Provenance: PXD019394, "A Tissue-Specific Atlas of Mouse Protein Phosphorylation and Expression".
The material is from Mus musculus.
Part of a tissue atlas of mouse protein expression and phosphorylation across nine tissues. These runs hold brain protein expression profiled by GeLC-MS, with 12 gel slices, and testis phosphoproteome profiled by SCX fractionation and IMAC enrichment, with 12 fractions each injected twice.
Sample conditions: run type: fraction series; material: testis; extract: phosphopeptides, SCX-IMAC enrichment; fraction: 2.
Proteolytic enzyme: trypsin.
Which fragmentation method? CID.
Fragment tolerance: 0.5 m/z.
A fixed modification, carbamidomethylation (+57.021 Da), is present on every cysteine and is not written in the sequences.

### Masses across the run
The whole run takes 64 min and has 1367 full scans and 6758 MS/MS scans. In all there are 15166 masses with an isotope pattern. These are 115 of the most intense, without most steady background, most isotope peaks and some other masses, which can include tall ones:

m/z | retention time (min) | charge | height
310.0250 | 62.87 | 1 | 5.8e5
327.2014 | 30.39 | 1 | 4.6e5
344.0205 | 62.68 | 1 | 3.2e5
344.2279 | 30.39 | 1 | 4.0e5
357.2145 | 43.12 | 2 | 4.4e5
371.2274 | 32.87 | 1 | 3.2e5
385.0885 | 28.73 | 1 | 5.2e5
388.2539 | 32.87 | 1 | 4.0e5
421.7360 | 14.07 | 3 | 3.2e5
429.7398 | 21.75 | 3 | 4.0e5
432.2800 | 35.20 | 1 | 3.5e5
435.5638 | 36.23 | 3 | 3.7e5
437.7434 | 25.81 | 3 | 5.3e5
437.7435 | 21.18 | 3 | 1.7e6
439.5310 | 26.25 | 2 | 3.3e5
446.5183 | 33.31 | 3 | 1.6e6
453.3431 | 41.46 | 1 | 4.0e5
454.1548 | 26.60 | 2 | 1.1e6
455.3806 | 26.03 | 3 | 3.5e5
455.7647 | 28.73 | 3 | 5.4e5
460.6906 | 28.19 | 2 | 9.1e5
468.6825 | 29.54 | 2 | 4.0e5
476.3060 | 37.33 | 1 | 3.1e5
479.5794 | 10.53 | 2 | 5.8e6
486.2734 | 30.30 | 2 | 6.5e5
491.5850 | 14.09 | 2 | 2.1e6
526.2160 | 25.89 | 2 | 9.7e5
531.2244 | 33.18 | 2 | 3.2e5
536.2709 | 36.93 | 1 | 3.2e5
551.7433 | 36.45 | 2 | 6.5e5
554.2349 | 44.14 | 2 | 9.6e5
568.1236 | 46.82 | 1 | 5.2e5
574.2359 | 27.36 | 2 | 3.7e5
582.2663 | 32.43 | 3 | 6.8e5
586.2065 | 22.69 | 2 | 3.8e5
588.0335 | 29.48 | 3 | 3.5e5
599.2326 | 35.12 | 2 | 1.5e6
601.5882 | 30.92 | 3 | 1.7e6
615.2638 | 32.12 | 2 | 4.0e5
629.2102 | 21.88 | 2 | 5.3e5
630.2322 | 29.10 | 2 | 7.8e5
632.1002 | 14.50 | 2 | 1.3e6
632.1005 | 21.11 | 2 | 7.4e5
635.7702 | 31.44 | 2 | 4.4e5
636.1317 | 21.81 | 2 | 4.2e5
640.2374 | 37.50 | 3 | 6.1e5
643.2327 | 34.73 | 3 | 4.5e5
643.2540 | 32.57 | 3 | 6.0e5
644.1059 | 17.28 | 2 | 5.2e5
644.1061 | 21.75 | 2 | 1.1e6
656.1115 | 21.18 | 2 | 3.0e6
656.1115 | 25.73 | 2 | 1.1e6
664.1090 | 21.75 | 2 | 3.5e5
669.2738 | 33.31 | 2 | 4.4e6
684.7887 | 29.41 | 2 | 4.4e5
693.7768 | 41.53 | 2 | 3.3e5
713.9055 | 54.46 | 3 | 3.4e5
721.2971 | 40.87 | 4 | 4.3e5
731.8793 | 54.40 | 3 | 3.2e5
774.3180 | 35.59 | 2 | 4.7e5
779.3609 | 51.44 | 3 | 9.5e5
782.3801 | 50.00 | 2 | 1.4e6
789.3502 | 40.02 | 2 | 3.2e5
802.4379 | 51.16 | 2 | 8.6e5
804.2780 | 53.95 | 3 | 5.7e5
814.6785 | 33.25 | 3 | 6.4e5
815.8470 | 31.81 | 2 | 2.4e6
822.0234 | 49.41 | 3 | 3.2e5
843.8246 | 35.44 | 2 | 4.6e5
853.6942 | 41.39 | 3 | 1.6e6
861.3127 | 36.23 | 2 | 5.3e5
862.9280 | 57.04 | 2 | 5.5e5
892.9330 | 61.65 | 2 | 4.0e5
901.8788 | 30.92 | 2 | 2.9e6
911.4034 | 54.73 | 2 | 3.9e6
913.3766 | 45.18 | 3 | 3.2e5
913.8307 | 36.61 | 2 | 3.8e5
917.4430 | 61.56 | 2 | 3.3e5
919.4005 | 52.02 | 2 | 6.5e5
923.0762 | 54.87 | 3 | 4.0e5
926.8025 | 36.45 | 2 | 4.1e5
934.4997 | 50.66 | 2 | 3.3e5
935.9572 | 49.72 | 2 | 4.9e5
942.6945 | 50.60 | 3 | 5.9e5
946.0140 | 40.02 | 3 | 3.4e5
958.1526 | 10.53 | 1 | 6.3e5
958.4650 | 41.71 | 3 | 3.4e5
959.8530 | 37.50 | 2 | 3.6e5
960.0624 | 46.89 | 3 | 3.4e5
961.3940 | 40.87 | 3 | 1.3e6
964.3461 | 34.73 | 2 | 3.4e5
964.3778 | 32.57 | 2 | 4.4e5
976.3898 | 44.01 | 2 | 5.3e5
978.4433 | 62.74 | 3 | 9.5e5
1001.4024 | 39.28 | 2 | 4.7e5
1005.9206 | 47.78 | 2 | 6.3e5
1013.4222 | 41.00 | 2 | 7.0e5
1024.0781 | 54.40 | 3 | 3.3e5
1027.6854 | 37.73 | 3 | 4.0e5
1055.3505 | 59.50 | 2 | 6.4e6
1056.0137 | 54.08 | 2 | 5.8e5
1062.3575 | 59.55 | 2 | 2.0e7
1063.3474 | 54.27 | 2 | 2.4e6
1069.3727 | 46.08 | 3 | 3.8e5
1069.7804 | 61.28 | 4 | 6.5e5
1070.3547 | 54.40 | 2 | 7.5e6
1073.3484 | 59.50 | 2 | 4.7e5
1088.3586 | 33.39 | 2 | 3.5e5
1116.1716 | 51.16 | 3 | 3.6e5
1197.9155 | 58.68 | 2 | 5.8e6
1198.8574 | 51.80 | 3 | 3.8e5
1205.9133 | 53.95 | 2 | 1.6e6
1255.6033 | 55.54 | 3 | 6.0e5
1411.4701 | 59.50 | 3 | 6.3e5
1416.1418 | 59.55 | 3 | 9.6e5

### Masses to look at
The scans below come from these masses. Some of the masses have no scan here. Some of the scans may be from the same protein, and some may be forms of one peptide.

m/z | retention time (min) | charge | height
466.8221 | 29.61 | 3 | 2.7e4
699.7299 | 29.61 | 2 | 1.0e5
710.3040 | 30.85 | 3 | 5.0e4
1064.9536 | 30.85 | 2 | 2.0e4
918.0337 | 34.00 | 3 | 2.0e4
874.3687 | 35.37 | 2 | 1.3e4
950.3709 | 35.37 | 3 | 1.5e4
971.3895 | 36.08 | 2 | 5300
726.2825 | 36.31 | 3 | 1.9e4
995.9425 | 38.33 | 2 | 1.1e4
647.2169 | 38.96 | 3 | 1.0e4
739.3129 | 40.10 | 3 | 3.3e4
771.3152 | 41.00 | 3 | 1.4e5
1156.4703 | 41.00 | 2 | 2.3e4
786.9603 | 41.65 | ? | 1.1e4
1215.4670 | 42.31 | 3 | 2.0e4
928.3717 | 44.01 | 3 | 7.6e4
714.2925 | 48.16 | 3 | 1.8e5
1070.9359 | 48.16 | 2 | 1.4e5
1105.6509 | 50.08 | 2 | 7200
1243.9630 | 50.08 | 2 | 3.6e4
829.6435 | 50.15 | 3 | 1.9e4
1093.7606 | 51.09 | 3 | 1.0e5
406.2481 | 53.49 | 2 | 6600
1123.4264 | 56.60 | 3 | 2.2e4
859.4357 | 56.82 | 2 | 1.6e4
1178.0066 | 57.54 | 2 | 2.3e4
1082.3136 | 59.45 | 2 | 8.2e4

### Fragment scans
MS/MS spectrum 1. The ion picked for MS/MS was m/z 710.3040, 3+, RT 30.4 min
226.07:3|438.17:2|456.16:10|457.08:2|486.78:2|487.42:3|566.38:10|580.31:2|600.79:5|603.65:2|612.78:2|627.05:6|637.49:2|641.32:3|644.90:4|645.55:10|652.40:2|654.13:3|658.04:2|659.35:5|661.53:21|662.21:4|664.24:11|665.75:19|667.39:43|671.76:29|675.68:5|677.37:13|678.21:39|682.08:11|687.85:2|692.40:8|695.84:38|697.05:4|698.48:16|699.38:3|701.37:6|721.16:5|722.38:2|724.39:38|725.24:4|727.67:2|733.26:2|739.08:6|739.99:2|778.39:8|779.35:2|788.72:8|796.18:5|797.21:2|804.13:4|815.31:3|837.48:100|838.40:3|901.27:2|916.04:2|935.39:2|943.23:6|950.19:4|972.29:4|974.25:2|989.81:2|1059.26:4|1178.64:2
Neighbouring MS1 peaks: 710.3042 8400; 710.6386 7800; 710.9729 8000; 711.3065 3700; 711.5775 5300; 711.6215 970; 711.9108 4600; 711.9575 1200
Explained peaks: 566.38 [y5] | 804.13 [y7] | 667.39 [y12++] | 695.84 [y13++] | 724.39 [y14++] | 837.48 [y16++] | 456.16 [b4] | 682.08 [b6] | 739.08 [b7] | 796.18 [b8] | 664.24 [b6-H2O] | 721.16 [b7-H2O] | 1059.26 [b11-H3PO4] | 677.37 [precursor-H3PO4+++] | 457.08 [b4 M+1] | 797.21 [b8 M+1]
Best candidate: ETPQPEGGPPS[+79.9663]PAGT[+79.9663]PPQPK
Posterior probability: 0.99

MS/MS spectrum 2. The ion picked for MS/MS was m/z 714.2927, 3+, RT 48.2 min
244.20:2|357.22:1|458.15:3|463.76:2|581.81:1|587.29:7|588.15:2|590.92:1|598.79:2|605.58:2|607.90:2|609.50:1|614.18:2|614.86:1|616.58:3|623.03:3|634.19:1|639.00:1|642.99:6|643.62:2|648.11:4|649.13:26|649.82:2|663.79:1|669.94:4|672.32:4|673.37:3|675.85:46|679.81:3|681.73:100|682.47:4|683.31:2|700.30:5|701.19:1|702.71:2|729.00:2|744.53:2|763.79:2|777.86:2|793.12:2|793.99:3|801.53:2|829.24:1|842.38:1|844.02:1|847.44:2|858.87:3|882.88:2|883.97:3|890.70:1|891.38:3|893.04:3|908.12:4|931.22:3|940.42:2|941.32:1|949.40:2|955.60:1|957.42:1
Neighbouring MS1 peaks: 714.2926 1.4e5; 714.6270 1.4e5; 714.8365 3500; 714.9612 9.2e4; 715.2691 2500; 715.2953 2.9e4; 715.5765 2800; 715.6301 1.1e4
Explained peaks: 458.15 [y4] | 587.29 [y5] | 700.30 [y6] | 777.86 [b12++] | 649.13 [y11-H3PO4++] | 648.11 [b6-H3PO4] | 463.76 [b8-H3PO4++] | 672.32 [b11-H3PO4++] | 793.12 [b13-H3PO4++] | 681.73 [precursor-H3PO4+++] | 588.15 [y5 M+1] | 701.19 [y6 M+1]
Best candidate: LDNVS[+79.9663]HT[+79.9663]PS[+79.9663]SYIETLPK
Posterior probability: 0.40
Alternatives: LDNVS[+79.9663]HT[+79.9663]PSS[+79.9663]YIETLPK (confidence 0.35); LDNVS[+79.9663]HTPS[+79.9663]S[+79.9663]YIETLPK (confidence 0.15)

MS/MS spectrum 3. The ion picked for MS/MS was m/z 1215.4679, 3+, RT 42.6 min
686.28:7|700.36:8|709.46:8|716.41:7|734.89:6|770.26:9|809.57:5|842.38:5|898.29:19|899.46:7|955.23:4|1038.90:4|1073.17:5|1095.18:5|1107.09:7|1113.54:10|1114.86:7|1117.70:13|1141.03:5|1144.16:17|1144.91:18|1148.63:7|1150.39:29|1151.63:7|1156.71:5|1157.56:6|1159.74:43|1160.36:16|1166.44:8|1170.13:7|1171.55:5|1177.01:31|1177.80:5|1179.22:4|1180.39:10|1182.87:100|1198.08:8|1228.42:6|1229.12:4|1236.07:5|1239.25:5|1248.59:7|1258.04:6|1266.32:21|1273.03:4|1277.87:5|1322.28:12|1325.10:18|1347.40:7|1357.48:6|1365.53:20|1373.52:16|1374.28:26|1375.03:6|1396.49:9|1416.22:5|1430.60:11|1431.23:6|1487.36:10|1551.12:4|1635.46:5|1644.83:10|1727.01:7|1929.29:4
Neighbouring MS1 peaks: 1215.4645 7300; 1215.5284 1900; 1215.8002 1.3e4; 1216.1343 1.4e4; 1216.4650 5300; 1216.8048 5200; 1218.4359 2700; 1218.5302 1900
Explained peaks: 686.28 [y6] | 842.38 [y8] | 1160.36 [y20++] | 1266.32 [y22++] | 1374.28 [y24++] | 1487.36 [y26++] | 1644.83 [y29++] | 1177.01 [y31+++] | 1113.54 [b10] | 1228.42 [b11] | 1038.90 [b18++] | 700.36 [y13-H3PO4++] | 1325.10 [y24-H3PO4++] | 898.29 [b16++ or b8] | 1430.60 [y25++ or b25++] | 1182.87 [precursor-H3PO4+++]
Best candidate: DLQGEEIISQDPSSS[+79.9663]ES[+79.9663]NAEDS[+79.9663]EDGVTSHVSR
Posterior probability: 0.10
Alternatives: DLQGEEIISQDPS[+79.9663]SS[+79.9663]ESNAEDS[+79.9663]EDGVTSHVSR (confidence 0.05); DLQGEEIISQDPS[+79.9663]SSES[+79.9663]NAEDS[+79.9663]EDGVTSHVSR (confidence 0.05); DLQGEEIISQDPS[+79.9663]S[+79.9663]SESNAEDS[+79.9663]EDGVTSHVSR (confidence 0.05)

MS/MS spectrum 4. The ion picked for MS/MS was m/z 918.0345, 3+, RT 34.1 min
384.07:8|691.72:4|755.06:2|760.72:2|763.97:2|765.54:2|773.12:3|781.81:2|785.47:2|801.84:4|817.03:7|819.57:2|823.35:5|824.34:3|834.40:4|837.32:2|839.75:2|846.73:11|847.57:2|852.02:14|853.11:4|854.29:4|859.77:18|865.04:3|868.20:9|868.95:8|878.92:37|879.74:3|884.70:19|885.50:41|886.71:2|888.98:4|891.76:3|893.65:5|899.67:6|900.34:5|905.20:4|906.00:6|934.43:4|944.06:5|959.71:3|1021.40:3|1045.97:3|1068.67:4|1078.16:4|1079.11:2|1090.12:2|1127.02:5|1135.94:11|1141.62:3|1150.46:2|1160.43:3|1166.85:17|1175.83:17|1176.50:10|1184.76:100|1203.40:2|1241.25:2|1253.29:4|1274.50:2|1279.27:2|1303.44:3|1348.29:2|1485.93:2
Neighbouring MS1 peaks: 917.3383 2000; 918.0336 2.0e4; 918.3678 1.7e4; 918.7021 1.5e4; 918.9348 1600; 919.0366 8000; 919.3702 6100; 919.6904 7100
Explained peaks: 934.43 [y9] | 1021.40 [y10] | 1150.46 [y11] | 1184.76 [y22++] | 384.07 [b4] | 801.84 [b15++] | 1160.43 [b22++] | 846.73 [y16-H3PO4++] | 1135.94 [y22-H3PO4++] | 1175.83 [y22-H2O++] | 885.50 [precursor-H3PO4+++]
Best candidate: VNAVPGGS[+79.9663]LSDDS[+79.9663]DQESSPESTGQTK
Posterior probability: 0.50
Alternatives: VNAVPGGS[+79.9663]LS[+79.9663]DDSDQESSPESTGQTK (confidence 0.20); VNAVPGGSLS[+79.9663]DDS[+79.9663]DQESSPESTGQTK (confidence 0.10)

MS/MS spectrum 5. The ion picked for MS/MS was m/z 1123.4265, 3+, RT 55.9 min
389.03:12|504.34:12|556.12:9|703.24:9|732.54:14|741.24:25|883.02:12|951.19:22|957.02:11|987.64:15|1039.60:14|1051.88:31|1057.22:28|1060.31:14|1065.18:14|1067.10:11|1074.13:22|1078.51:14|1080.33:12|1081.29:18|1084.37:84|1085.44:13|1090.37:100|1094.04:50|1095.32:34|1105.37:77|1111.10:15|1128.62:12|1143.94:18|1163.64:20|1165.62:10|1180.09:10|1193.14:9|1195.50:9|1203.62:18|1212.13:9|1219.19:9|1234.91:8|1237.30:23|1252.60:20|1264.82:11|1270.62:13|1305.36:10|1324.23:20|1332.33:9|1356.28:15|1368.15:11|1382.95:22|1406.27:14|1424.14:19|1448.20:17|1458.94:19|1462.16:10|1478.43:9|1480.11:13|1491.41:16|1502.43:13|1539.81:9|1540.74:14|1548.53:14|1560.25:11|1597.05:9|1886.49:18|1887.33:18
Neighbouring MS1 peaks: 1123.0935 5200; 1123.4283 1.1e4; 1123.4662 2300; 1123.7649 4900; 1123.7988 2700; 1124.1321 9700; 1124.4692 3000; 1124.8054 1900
Explained peaks: 504.34 [y4] | 1080.33 [y9] | 1195.50 [y10] | 1252.60 [y11] | 1480.11 [y24++] | 556.12 [b5] | 703.24 [b6] | 1886.49 [b15] | 1237.30 [b21++] | 1540.74 [b26++] | 1597.05 [b27++] | 1491.41 [b26-H3PO4++] | 1095.32 [y18++ or b19-H3PO4++] | 1090.37 [precursor-H3PO4+++] | 1887.33 [b15 M+1]
Best candidate: LPPTFFCGVCS[+79.9663]DT[+79.9663]DEDNGN[+0.9840]GEDFQSELR at M+1
Posterior probability: 0.65
Alternatives: LPPTFFCGVCS[+79.9663]DT[+79.9663]DEDNGNGEDFQSELR at M+2 (confidence 0.05)

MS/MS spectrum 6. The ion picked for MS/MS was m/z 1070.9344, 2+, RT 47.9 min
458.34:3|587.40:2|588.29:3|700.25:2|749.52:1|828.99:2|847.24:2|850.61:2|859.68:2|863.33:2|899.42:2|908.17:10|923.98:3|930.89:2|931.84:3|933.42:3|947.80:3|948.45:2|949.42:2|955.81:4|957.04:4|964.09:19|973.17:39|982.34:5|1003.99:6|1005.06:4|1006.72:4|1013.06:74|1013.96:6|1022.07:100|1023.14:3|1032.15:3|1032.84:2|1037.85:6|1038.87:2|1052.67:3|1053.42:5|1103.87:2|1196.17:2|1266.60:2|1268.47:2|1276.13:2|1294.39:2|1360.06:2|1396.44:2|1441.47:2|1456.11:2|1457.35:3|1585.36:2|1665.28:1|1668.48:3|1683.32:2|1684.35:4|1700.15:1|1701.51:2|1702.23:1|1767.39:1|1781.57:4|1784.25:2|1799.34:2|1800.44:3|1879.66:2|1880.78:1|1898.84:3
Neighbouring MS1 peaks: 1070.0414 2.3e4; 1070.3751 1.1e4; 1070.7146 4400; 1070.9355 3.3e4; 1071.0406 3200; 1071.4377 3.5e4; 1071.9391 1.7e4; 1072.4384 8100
Explained peaks: 458.34 [y4] | 587.40 [y5] | 957.04 [y15++] | 1441.47 [b11] | 1781.57 [y14-NH3] | 908.17 [y15-H3PO4++] | 749.52 [b7-H3PO4] | 1022.07 [precursor-H3PO4++]
Best candidate: LDNVSHT[+79.9663]PS[+79.9663]S[+79.9663]YIETLPK
Posterior probability: 0.35
Alternatives: LDNVS[+79.9663]HTPS[+79.9663]S[+79.9663]YIETLPK (confidence 0.35); LDNVSHT[+79.9663]PSS[+79.9663]Y[+79.9663]IETLPK (confidence 0.10); LDNVS[+79.9663]HTPSS[+79.9663]Y[+79.9663]IETLPK (confidence 0.05)

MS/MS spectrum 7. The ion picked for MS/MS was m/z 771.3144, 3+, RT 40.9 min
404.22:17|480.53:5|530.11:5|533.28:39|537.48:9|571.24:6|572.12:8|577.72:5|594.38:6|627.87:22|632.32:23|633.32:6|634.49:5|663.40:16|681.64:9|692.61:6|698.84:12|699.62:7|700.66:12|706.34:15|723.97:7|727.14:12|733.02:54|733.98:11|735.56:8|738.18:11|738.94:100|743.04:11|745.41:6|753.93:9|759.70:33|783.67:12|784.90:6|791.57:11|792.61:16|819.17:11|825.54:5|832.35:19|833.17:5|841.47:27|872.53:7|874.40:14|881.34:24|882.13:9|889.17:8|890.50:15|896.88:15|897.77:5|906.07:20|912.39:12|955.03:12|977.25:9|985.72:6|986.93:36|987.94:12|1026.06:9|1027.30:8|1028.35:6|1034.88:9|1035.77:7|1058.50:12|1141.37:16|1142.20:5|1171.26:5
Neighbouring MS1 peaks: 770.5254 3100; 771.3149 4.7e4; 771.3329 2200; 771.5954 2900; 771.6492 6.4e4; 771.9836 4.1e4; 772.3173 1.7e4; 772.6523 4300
Explained peaks: 404.22 [y3] | 533.28 [y4] | 632.32 [y5] | 745.41 [y6] | 912.39 [y7] | 1141.37 [y9] | 571.24 [y9++] | 627.87 [y10++] | 663.40 [y11++] | 698.84 [y12++] | 874.40 [y15++] | 986.93 [y17++] | 1058.50 [b10] | 700.66 [b13++] | 890.50 [b16++] | 955.03 [b17++] | 825.54 [y15-H3PO4++] | 480.53 [b10-H3PO4++] | 537.48 [b11-H3PO4++] | 594.38 [b12-H3PO4++] | 735.56 [b14-H3PO4++] | 881.34 [b16-H2O++] | 906.07 [b17-H3PO4++] | 985.72 [b18-H3PO4++] | 1026.06 [b18-H2O++] | 1034.88 [b18++ or b19-H3PO4++] | 738.94 [precursor-H3PO4+++] | 633.32 [y5 M+1] | 1142.20 [y9 M+1]
Best candidate: ATS[+79.9663]PKS[+79.9663]PSAALNDS[+79.9663]LVECPK
Posterior probability: 0.75
Alternatives: AT[+79.9663]SPKS[+79.9663]PSAALNDS[+79.9663]LVECPK (confidence 0.10); ATS[+79.9663]PKSPS[+79.9663]AALNDS[+79.9663]LVECPK (confidence 0.10)

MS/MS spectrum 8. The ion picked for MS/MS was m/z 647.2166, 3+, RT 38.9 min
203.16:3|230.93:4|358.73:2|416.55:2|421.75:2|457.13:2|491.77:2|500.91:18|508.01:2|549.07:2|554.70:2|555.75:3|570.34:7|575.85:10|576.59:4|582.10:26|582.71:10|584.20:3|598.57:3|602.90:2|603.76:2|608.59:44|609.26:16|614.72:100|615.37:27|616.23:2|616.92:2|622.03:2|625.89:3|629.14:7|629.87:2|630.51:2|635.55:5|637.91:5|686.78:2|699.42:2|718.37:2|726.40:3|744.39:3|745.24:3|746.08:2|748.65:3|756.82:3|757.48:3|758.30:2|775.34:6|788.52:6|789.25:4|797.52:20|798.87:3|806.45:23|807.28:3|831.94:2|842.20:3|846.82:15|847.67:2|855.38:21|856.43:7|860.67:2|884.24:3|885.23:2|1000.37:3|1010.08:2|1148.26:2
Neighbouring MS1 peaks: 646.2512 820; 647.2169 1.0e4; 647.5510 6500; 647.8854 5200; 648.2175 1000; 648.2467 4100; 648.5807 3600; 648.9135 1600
Explained peaks: 416.55 [y6++] | 1000.37 [y8] | 500.91 [y8++] | 584.20 [y9++] | 855.38 [y14++] | 230.93 [b2] | 726.40 [y13-H3PO4++] | 806.45 [y14-H3PO4++] | 842.20 [b8-H3PO4] | 421.75 [b8-H3PO4++] | 1010.08 [b10-H3PO4] | 614.72 [precursor-H3PO4+++]
Best candidate: TECGS[+79.9663]TGS[+79.9663]PASS[+79.9663]FHFK
Posterior probability: 0.50
Alternatives: TECGST[+79.9663]GS[+79.9663]PASS[+79.9663]FHFK (confidence 0.10); TECGS[+79.9663]TGS[+79.9663]PAS[+79.9663]SFHFK (confidence 0.05)

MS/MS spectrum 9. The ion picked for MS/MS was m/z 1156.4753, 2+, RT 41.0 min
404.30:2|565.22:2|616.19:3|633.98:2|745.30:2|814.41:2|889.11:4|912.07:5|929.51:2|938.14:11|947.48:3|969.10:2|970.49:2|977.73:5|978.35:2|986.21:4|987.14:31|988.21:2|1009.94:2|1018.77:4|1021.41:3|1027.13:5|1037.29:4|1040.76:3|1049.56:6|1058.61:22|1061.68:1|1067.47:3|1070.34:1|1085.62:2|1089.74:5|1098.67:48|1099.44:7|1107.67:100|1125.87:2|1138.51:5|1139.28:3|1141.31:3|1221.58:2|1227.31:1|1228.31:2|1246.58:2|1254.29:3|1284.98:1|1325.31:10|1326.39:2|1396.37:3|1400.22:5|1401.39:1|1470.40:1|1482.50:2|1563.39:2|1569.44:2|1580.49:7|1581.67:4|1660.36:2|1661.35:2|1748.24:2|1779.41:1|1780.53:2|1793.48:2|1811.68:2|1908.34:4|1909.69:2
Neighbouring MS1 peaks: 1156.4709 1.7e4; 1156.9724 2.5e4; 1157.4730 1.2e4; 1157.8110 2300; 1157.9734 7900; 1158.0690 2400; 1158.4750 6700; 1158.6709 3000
Explained peaks: 745.30 [y6] | 912.07 [y7] | 1027.13 [y8] | 1141.31 [y9] | 1254.29 [y10] | 1325.31 [y11] | 1396.37 [y12] | 1580.49 [y14] | 938.14 [y16++] | 987.14 [b9] | 1058.61 [b10] | 1400.22 [b13] | 1908.34 [b17] | 814.41 [y7-H3PO4] | 1227.31 [y11-H3PO4] | 1482.50 [y14-H3PO4] | 977.73 [y17-H2O++] | 1021.41 [y18-H3PO4++] | 633.98 [b6-H3PO4] | 889.11 [b9-H3PO4] | 1107.67 [precursor-H3PO4++] | 988.21 [b9 M+1] | 1326.39 [y11 M+1] | 1401.39 [b13 M+1] | 1581.67 [y14 M+1]
Best candidate: ATS[+79.9663]PKS[+79.9663]PSAALNDS[+79.9663]LVECPK
Posterior probability: 0.90

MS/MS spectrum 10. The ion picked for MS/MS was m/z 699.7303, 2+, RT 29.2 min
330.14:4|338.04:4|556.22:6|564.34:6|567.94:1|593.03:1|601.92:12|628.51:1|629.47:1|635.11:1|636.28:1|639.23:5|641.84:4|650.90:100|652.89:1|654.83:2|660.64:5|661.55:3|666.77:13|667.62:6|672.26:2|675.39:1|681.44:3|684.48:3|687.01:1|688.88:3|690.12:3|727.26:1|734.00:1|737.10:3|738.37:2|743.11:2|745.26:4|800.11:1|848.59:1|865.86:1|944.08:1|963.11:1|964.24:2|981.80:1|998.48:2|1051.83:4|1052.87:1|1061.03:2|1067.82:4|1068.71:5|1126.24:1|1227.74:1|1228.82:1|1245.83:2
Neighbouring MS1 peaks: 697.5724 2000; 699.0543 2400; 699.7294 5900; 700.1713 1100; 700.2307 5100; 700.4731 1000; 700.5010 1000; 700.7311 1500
Explained peaks: 338.04 [y2] | 564.34 [y4] | 745.26 [y5] | 556.22 [b4-H3PO4] | 737.10 [b5-H3PO4] | 1126.24 [b8-H3PO4] | 650.90 [precursor-H3PO4++]
Best candidate: S[+79.9663]RS[+79.9663]YT[+79.9663]PEYR
Posterior probability: 0.65
Alternatives: S[+79.9663]RSY[+79.9663]T[+79.9663]PEYR (confidence 0.20); SRS[+79.9663]Y[+79.9663]T[+79.9663]PEYR (confidence 0.10)

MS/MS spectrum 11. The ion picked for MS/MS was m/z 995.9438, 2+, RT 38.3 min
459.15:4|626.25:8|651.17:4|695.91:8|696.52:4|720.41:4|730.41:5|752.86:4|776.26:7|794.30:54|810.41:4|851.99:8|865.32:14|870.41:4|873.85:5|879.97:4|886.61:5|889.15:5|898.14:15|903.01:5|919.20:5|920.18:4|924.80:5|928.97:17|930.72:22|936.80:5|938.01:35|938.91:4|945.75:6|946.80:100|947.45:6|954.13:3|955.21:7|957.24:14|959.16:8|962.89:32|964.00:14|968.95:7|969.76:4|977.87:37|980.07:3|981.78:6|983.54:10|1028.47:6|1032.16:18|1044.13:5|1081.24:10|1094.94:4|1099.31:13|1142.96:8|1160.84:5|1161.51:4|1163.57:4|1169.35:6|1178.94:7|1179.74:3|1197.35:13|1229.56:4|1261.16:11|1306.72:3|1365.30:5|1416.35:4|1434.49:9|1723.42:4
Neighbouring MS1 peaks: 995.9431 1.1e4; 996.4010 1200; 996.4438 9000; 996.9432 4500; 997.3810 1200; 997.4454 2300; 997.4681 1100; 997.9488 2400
Explained peaks: 459.15 [y4] | 626.25 [y5] | 794.30 [y7] | 865.32 [y8] | 1032.16 [y9] | 1261.16 [y11] | 730.41 [b7] | 959.16 [b9] | 1197.35 [b11] | 1365.30 [b13] | 1028.47 [b10-H3PO4] | 1099.31 [b11-H3PO4] | 1434.49 [b14-H3PO4] | 1169.35 [a11] | 930.72 [y17-H2O++ or y17-NH3++] | 946.80 [precursor-H3PO4++]
Best candidate: ILDTSSLTQS[+79.9663]APAS[+79.9663]PTNK
Posterior probability: 0.65
Alternatives: ILDTSSLT[+79.9663]QSAPAS[+79.9663]PTNK (confidence 0.15)

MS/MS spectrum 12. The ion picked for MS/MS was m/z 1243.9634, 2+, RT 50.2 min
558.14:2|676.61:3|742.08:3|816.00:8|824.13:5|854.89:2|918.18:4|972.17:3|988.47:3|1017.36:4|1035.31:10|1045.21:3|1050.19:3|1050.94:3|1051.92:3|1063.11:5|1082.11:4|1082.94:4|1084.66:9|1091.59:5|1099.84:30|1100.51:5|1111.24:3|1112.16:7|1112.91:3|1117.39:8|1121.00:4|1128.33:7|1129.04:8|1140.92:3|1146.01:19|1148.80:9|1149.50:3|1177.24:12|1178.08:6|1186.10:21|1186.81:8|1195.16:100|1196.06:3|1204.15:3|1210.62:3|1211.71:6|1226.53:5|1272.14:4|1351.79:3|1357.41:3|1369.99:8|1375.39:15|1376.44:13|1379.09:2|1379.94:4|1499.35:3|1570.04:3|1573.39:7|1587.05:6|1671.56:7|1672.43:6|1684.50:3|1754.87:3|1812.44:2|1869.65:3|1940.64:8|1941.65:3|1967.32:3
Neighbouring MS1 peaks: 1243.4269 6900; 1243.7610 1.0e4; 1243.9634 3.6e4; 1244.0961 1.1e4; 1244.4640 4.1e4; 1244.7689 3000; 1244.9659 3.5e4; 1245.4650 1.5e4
Explained peaks: 816.00 [y7] | 1112.16 [y9] | 1499.35 [y12] | 1684.50 [y14] | 1812.44 [y15] | 988.47 [b8] | 1117.39 [b9] | 1375.39 [b11] | 1671.56 [b13] | 1084.66 [b17++] | 1148.80 [b18++] | 1177.24 [b19++] | 1272.14 [y11-H3PO4] | 1100.51 [b9-NH3] | 1357.41 [b11-H2O] | 1573.39 [b13-H3PO4] | 1869.65 [b15-H3PO4] | 1940.64 [b16-H3PO4] | 1035.31 [b17-H3PO4++] | 1099.84 [b18-H3PO4++] | 1128.33 [b19-H3PO4++] | 1195.16 [precursor-H3PO4++] | 1376.44 [b11 M+1] | 1672.43 [b13 M+1] | 1941.65 [b16-H3PO4 M+1]
Best candidate: FVEWLKNAEEES[+79.9663]ES[+79.9663]EAEEGD
Posterior probability: 0.99

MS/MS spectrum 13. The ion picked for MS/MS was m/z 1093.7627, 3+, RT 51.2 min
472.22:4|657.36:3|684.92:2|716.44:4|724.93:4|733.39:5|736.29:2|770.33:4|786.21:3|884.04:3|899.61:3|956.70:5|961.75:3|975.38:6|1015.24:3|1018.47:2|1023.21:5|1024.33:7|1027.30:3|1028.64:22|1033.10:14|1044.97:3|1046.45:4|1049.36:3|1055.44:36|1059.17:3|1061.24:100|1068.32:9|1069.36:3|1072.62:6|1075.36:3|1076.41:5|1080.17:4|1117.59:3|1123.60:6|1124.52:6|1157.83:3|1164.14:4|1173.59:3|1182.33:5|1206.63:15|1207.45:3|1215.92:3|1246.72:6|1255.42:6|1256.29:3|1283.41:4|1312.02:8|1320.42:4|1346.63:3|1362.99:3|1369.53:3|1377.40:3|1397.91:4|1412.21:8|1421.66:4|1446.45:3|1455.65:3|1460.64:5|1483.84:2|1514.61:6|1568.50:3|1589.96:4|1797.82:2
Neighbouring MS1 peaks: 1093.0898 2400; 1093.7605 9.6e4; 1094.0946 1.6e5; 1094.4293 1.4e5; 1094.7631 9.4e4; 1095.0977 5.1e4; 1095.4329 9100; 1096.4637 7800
Explained peaks: 472.22 [y4] | 716.44 [y6] | 1024.33 [y16++] | 1255.42 [y20++] | 1312.02 [y21++] | 1369.53 [y22++] | 1483.84 [y24++] | 657.36 [b6] | 770.33 [b7] | 1046.45 [b9] | 1514.61 [b13] | 733.39 [y12-H3PO4++] | 975.38 [y16-H3PO4++] | 1033.10 [y17-H3PO4++] | 1068.32 [y18-H3PO4++] | 1206.63 [y20-H3PO4++] | 1028.64 [b9-H2O] | 1412.21 [b24-H3PO4++] | 1455.65 [b25-H3PO4++] | 1061.24 [precursor-H3PO4+++]
Best candidate: LSLNNDIFEADS[+79.9663]DSDQQS[+79.9663]DT[+79.9663]KEDISPR
Posterior probability: 0.35
Alternatives: LSLNNDIFEADS[+79.9663]DS[+79.9663]DQQS[+79.9663]DTKEDISPR (confidence 0.20); LSLNNDIFEADS[+79.9663]DS[+79.9663]DQQSDT[+79.9663]KEDISPR (confidence 0.10); LSLNNDIFEADSDS[+79.9663]DQQS[+79.9663]DT[+79.9663]KEDISPR (confidence 0.10)

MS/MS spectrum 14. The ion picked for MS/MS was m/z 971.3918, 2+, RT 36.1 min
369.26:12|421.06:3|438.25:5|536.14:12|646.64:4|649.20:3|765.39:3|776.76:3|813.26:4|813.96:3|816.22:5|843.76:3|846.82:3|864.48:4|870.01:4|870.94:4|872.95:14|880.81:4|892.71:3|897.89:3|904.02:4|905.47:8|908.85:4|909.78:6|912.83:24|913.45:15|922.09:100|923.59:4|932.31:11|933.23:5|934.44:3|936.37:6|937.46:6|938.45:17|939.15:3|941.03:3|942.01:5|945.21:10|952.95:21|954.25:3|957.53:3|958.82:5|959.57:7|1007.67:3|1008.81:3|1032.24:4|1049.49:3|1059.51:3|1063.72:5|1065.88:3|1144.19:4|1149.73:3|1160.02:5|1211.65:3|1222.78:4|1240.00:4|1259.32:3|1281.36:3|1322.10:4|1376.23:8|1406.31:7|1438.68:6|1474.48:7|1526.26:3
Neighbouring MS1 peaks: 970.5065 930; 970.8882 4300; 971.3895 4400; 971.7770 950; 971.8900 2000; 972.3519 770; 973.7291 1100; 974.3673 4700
Explained peaks: 369.26 [y3] | 536.14 [y4] | 816.22 [y6] | 945.21 [y7] | 1032.24 [y8] | 870.94 [y14++] | 438.25 [y4-H3PO4] | 1049.49 [y9-H3PO4] | 905.47 [y15-H2O++] | 1474.48 [b13-H3PO4] | 922.09 [precursor-H3PO4++]
Best candidate: LSQSSYQDSES[+79.9663]LS[+79.9663]PPR at M+1
Posterior probability: 0.85
Alternatives: LSQSSYQDS[+79.9663]ESLS[+79.9663]PPR at M+1 (confidence 0.10)

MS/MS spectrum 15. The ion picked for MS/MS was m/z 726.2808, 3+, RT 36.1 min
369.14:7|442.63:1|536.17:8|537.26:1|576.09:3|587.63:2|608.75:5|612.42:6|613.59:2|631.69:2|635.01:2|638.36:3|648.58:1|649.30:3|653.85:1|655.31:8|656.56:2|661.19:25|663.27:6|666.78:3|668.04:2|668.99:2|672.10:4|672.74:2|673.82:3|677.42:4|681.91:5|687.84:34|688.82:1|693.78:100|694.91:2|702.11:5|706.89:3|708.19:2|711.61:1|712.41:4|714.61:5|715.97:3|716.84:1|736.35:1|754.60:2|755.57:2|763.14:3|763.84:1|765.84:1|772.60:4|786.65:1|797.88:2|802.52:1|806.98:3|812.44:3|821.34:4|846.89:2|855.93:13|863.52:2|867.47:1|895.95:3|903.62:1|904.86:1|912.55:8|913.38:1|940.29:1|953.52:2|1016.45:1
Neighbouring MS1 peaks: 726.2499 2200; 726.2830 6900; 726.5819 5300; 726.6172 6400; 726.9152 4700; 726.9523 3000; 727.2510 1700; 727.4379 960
Explained peaks: 369.14 [y3] | 536.17 [y4] | 649.30 [y5] | 821.34 [b13++] | 638.36 [y6-H3PO4] | 672.10 [b11-H3PO4++] | 715.97 [b12-H3PO4++] | 772.60 [b13-H3PO4++] | 855.93 [b14-H3PO4++] | 693.78 [precursor-H3PO4+++] | 537.26 [y4 M+1]
Best candidate: RLSQS[+79.9663]S[+79.9663]YQDSESLS[+79.9663]PPR
Posterior probability: 0.30
Alternatives: RLSQS[+79.9663]SY[+79.9663]QDSESLS[+79.9663]PPR (confidence 0.15); RLSQSS[+79.9663]Y[+79.9663]QDSESLS[+79.9663]PPR (confidence 0.15); RLS[+79.9663]QSS[+79.9663]YQDSESLS[+79.9663]PPR (confidence 0.10)

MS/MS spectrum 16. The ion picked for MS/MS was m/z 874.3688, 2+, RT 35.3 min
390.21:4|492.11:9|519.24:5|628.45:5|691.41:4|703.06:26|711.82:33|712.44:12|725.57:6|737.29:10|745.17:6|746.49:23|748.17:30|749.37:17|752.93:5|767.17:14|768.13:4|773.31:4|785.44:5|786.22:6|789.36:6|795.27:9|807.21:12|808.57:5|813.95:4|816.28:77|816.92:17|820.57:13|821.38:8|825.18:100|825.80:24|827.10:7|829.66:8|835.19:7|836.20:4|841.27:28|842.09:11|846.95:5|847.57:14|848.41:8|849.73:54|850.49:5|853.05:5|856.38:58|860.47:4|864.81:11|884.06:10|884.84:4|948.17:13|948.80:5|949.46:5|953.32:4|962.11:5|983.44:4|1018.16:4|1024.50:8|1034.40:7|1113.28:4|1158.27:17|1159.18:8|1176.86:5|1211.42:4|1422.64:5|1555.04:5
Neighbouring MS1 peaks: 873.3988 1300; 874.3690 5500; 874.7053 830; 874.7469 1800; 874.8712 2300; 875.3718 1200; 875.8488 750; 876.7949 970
Explained peaks: 390.21 [y3] | 519.24 [y4] | 691.41 [y6] | 748.17 [y7] | 847.57 [y8] | 948.17 [y9] | 1422.64 [y13] | 711.82 [y13++] | 795.27 [y14++] | 1158.27 [b11] | 746.49 [y14-H3PO4++] | 492.11 [b5-H3PO4] | 1211.42 [b12-H2O] | 825.18 [precursor-H3PO4++] | 848.41 [y8 M+1] | 1159.18 [b11 M+1]
Best candidate: ASS[+79.9663]PS[+79.9663]PLTVGTAESQR
Posterior probability: 0.95

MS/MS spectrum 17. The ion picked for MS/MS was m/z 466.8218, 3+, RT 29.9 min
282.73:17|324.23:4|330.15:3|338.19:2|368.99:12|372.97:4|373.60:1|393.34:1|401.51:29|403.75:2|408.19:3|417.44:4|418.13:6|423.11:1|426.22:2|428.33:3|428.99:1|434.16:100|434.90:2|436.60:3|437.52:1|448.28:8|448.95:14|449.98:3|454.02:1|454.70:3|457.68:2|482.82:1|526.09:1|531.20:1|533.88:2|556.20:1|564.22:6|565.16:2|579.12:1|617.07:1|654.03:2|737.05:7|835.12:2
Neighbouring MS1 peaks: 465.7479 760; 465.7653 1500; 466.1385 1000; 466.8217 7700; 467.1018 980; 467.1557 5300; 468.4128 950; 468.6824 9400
Explained peaks: 338.19 [y2] | 564.22 [y4] | 282.73 [y4++] | 372.97 [y5++] | 454.70 [y6++] | 654.03 [b4] | 556.20 [b4-H3PO4] | 737.05 [b5-H3PO4] | 368.99 [b5-H3PO4++] | 417.44 [b6-H3PO4++] | 434.16 [precursor-H3PO4+++] | 565.16 [y4 M+1]
Best candidate: S[+79.9663]RS[+79.9663]YT[+79.9663]PEYR
Posterior probability: 0.95

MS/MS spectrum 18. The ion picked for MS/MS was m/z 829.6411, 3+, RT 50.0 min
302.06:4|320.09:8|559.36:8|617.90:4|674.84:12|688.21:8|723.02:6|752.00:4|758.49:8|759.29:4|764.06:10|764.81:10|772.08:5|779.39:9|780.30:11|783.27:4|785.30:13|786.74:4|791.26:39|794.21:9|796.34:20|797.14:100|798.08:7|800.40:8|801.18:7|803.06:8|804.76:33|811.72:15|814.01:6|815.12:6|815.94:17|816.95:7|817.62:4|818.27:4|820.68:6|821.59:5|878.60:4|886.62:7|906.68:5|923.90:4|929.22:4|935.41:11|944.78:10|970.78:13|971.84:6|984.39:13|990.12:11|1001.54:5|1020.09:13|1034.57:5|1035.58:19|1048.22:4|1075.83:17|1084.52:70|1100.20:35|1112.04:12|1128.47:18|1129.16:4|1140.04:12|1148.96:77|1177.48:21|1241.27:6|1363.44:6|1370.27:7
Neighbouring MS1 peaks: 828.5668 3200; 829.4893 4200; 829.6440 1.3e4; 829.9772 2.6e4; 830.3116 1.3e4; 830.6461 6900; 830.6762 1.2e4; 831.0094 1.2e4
Same neutral mass as scan 12, at another charge and at about the same time. The peaks in common include that scan's b17++, b18++ and b19++.
Explained peaks: 320.09 [y3] | 1241.27 [y10] | 1370.27 [y11] | 559.36 [b9++] | 772.08 [b12++] | 984.39 [b15++] | 1020.09 [b16++] | 1084.52 [b17++] | 1148.96 [b18++] | 1177.48 [b19++] | 302.06 [y3-H2O] | 785.30 [b6-H2O] | 723.02 [b12-H3PO4++] | 935.41 [b15-H3PO4++] | 970.78 [b16-H3PO4++] | 1035.58 [b17-H3PO4++] | 1100.20 [b18-H3PO4++] | 1140.04 [b18-H2O++] | 1128.47 [b19-H3PO4++] | 1075.83 [b17-H2O++ or b17-NH3++] | 1112.04 [y18-H2O++ or y9] | 797.14 [precursor-H3PO4+++]
Best candidate: FVEWLKNAEEES[+79.9663]ES[+79.9663]EAEEGD
Posterior probability: 0.99

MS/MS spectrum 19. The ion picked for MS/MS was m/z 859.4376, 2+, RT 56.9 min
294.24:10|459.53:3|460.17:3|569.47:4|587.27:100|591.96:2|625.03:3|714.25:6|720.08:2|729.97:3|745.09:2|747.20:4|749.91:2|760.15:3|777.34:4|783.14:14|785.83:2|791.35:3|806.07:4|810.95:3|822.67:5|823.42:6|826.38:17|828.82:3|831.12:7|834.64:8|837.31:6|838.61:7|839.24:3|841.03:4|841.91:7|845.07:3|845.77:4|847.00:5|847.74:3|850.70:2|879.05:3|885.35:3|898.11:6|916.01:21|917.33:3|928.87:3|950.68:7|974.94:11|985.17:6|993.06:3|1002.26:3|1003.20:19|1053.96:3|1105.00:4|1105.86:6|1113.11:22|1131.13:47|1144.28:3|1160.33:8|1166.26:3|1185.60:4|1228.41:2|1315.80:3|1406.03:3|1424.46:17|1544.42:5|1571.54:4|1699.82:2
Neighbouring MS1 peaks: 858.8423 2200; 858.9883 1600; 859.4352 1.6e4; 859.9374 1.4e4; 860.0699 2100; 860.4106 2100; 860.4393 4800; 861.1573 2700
Explained peaks: 294.24 [y2] | 587.27 [y5] | 917.33 [y8] | 714.25 [b6] | 916.01 [b8] | 1003.20 [b9] | 1131.13 [b10] | 1228.41 [b11] | 1424.46 [b13] | 1571.54 [b14] | 783.14 [b7-H2O] | 985.17 [b9-H2O] | 1113.11 [b10-H2O]
Best candidate: [+43.0058]-LDLDLTSDSQPPVFK
Posterior probability: 0.90

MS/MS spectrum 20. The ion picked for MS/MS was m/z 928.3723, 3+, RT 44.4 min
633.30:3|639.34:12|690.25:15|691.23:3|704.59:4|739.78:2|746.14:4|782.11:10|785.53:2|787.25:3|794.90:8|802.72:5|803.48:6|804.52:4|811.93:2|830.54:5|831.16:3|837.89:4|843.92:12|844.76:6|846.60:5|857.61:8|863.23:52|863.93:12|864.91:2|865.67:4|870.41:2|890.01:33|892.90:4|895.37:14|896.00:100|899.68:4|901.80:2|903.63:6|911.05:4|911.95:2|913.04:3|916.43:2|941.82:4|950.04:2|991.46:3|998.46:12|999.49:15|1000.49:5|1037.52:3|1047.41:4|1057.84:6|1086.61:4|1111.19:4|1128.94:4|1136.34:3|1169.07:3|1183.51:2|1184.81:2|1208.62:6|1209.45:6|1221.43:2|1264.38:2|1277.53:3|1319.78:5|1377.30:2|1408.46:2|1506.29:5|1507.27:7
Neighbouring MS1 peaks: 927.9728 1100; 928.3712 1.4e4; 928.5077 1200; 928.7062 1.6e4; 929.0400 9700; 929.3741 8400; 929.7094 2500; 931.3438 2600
Explained peaks: 633.30 [y7] | 690.25 [y8] | 803.48 [y9] | 999.49 [y11] | 1277.53 [y13] | 639.34 [y13++] | 782.11 [y15++] | 846.60 [y16++] | 911.05 [y17++] | 1221.43 [b10] | 1377.30 [b11] | 1506.29 [b12] | 1047.41 [b17++] | 1086.61 [y20-H3PO4++] | 1408.46 [b12-H3PO4] | 843.92 [b14-H3PO4++] | 998.46 [b17-H3PO4++] | 896.00 [precursor-H3PO4+++] | 691.23 [y8 M+1] | 804.52 [y9 M+1] | 1000.49 [y11 M+1]
Best candidate: GPPDFS[+79.9663]S[+79.9663]DEEREPT[+79.9663]PVLGSGASVGR
Posterior probability: 0.80

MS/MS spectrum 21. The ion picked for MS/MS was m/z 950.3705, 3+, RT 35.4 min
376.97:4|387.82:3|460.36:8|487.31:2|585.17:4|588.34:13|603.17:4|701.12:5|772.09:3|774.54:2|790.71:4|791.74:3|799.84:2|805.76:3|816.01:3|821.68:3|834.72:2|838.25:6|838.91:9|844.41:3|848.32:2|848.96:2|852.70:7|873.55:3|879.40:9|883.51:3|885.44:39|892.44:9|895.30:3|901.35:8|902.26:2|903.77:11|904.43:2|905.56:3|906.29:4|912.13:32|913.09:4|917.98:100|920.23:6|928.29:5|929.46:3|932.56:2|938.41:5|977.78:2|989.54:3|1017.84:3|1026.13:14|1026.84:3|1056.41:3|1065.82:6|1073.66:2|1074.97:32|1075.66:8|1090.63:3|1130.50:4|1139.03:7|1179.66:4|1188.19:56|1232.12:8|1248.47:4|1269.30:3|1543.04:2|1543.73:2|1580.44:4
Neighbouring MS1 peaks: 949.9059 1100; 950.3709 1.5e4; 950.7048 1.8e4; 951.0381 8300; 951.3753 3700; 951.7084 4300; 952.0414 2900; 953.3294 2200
Explained peaks: 460.36 [y4] | 588.34 [y5] | 774.54 [y7] | 387.82 [y7++] | 487.31 [y9++] | 1580.44 [y14] | 790.71 [y14++] | 912.13 [y16++] | 1074.97 [y19++] | 1188.19 [y21++] | 701.12 [b6] | 1269.30 [b11] | 885.44 [y8-NH3] | 1090.63 [y20-H3PO4++] | 1139.03 [y21-H3PO4++] | 376.97 [b4-H3PO4] | 603.17 [b6-H3PO4] | 895.30 [b8-H2O] | 928.29 [b9-H3PO4] | 1056.41 [b10-H3PO4] | 989.54 [b18-H3PO4++] | 903.77 [y16-NH3++ or y16-H2O++] | 917.98 [precursor-H3PO4+++] | 929.46 [b9-H3PO4 M+1]
Best candidate: GYSS[+79.9663]PEPDIQDS[+79.9663]S[+79.9663]GSEAQSVKPSTR
Posterior probability: 0.35
Alternatives: GYSS[+79.9663]PEPDIQDS[+79.9663]SGS[+79.9663]EAQSVKPSTR (confidence 0.25); GYSS[+79.9663]PEPDIQDSS[+79.9663]GS[+79.9663]EAQSVKPSTR (confidence 0.20); GYS[+79.9663]SPEPDIQDS[+79.9663]S[+79.9663]GSEAQSVKPSTR (confidence 0.05)

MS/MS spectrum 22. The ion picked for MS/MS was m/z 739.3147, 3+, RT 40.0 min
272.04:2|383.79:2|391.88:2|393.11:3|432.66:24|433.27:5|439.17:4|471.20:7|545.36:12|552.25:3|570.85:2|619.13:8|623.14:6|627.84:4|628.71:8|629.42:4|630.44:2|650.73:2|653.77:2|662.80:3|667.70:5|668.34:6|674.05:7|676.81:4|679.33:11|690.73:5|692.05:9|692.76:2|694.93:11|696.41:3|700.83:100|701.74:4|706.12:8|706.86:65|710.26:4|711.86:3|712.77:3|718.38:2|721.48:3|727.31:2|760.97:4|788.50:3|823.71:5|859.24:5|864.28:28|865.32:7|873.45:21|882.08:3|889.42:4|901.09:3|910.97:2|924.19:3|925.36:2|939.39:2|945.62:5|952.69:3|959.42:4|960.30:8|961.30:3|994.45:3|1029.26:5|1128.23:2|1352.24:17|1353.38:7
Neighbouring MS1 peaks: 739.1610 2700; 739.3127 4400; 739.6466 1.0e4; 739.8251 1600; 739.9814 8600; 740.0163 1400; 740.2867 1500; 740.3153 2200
Explained peaks: 272.04 [y2] | 439.17 [y3] | 552.25 [y4] | 623.14 [y5] | 710.26 [y6] | 864.28 [y8] | 432.66 [y8++] | 545.36 [y10++] | 628.71 [y11++] | 679.33 [y12++] | 873.45 [y15++] | 471.20 [b4] | 859.24 [b7] | 960.30 [b8] | 1352.24 [b11] | 889.42 [b16++] | 692.05 [y6-H2O] | 383.79 [y8-H3PO4++] | 711.86 [y13-H3PO4++] | 1029.26 [b9-H3PO4] | 627.84 [b11-H3PO4++] | 667.70 [b11-H2O++] | 706.86 [precursor-H3PO4+++] | 865.32 [y8 M+1] | 961.30 [b8 M+1] | 1353.38 [b11 M+1]
Best candidate: NPQMPQYTS[+79.9663]PQPGSALS[+79.9663]PR
Posterior probability: 0.98

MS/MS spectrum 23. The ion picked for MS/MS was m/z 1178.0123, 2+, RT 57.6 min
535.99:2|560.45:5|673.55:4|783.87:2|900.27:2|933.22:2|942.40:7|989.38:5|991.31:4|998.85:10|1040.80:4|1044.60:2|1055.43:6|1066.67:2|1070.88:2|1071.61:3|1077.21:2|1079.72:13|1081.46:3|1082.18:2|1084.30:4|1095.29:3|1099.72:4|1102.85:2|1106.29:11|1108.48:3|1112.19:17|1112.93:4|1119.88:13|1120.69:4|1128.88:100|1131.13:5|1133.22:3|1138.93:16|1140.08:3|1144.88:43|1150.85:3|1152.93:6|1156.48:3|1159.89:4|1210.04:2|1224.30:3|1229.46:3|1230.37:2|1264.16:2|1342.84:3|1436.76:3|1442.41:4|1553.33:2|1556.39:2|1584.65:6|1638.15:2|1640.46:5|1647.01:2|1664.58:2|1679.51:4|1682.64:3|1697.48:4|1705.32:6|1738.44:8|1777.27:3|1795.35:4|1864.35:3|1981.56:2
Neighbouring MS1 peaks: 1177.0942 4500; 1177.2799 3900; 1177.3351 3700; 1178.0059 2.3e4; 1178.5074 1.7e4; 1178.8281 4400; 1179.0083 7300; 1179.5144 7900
Explained peaks: 1442.41 [y12] | 1738.44 [y14] | 1981.56 [y17] | 991.31 [y17++] | 1553.33 [b13] | 1795.35 [b15] | 900.27 [y8-NH3] | 1229.46 [y11-H3PO4] | 1640.46 [y14-H3PO4] | 942.40 [y17-H3PO4++] | 998.85 [y18-H3PO4++] | 1584.65 [b14-H3PO4] | 1664.58 [b14-H2O] | 1697.48 [b15-H3PO4] | 1128.88 [precursor-H3PO4++] | 1230.37 [y11-H3PO4 M+1]
Best candidate: FIIGSVS[+79.9663]EDNS[+79.9663]EDEISNLVK
Posterior probability: 0.55
Alternatives: FIIGS[+79.9663]VSEDNS[+79.9663]EDEISNLVK (confidence 0.30); FIIGS[+79.9663]VS[+79.9663]EDNSEDEISNLVK (confidence 0.05)

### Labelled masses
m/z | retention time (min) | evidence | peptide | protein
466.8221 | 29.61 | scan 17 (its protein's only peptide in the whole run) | S[+79.9663]RS[+79.9663]YT[+79.9663]PEYR | Tra2a (rests on one peptide)
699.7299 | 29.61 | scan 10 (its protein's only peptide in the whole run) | S[+79.9663]RS[+79.9663]YT[+79.9663]PEYR (site uncertain) | Tra2a (rests on one peptide)
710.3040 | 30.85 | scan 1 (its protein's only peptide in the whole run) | ETPQPEGGPPS[+79.9663]PAGT[+79.9663]PPQPK | Jph2 (rests on one peptide)
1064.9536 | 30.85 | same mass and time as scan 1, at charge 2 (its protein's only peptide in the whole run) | ETPQPEGGPPS[+79.9663]PAGT[+79.9663]PPQPK | Jph2 (rests on one peptide)
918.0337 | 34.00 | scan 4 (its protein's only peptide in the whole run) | VNAVPGGS[+79.9663]LSDDS[+79.9663]DQESSPESTGQTK (only a guess) | Mapk1ip1l, if the peptide is right (rests on one peptide)
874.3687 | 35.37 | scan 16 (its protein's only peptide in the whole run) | ASS[+79.9663]PS[+79.9663]PLTVGTAESQR | Dcp1a (rests on one peptide)
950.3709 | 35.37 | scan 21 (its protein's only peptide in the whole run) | GYSS[+79.9663]PEPDIQDS[+79.9663]S[+79.9663]GSEAQSVKPSTR (site uncertain) | Osbpl8 (rests on one peptide)
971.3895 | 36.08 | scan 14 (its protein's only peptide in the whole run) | LSQSSYQDSES[+79.9663]LS[+79.9663]PPR at M+1 (site uncertain) | Tmpo (rests on one peptide)
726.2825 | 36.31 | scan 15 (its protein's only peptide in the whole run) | RLSQS[+79.9663]S[+79.9663]YQDSESLS[+79.9663]PPR (only a guess) | Tmpo, if the peptide is right (rests on one peptide)
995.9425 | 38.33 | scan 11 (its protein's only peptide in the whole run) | ILDTSSLTQS[+79.9663]APAS[+79.9663]PTNK (uncertain) | Rptor, if the peptide is right (rests on one peptide)
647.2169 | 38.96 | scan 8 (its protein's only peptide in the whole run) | TECGS[+79.9663]TGS[+79.9663]PASS[+79.9663]FHFK (only a guess) | Eef2k, if the peptide is right (rests on one peptide)
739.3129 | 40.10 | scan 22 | NPQMPQYTS[+79.9663]PQPGSALS[+79.9663]PR | Arid1a
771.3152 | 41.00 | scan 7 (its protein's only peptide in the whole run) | ATS[+79.9663]PKS[+79.9663]PSAALNDS[+79.9663]LVECPK (site uncertain) | Cep55 (rests on one peptide)
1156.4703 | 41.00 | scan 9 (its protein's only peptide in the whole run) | ATS[+79.9663]PKS[+79.9663]PSAALNDS[+79.9663]LVECPK | Cep55 (rests on one peptide)
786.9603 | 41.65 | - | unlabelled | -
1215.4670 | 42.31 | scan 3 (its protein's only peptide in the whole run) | DLQGEEIISQDPSSS[+79.9663]ES[+79.9663]NAEDS[+79.9663]EDGVTSHVSR (only a guess) | Fancd2, if the peptide is right (rests on one peptide)
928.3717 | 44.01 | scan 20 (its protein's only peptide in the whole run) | GPPDFS[+79.9663]S[+79.9663]DEEREPT[+79.9663]PVLGSGASVGR (uncertain) | Tmpo, if the peptide is right (rests on one peptide)
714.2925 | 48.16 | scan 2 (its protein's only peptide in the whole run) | LDNVS[+79.9663]HT[+79.9663]PS[+79.9663]SYIETLPK (site uncertain) | Nap1l4 (rests on one peptide)
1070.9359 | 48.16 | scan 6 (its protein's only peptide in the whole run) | LDNVSHT[+79.9663]PS[+79.9663]S[+79.9663]YIETLPK (site uncertain) | Nap1l4 (rests on one peptide)
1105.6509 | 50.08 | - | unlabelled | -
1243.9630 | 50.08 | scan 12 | FVEWLKNAEEES[+79.9663]ES[+79.9663]EAEEGD | Bzw1
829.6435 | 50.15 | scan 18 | FVEWLKNAEEES[+79.9663]ES[+79.9663]EAEEGD | Bzw1
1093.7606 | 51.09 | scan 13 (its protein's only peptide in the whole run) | LSLNNDIFEADS[+79.9663]DSDQQS[+79.9663]DT[+79.9663]KEDISPR (only a guess) | Mphosph8, if the peptide is right (rests on one peptide)
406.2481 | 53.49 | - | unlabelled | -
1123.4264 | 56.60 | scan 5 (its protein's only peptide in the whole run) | LPPTFFCGVCS[+79.9663]DT[+79.9663]DEDNGN[+0.9840]GEDFQSELR at M+1 (uncertain) | Ranbp2, if the peptide is right (rests on one peptide)
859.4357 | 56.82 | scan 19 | [+43.0058]-LDLDLTSDSQPPVFK | Trim28
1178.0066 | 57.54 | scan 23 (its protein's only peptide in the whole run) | FIIGSVS[+79.9663]EDNS[+79.9663]EDEISNLVK (site uncertain) | Acaca (rests on one peptide)
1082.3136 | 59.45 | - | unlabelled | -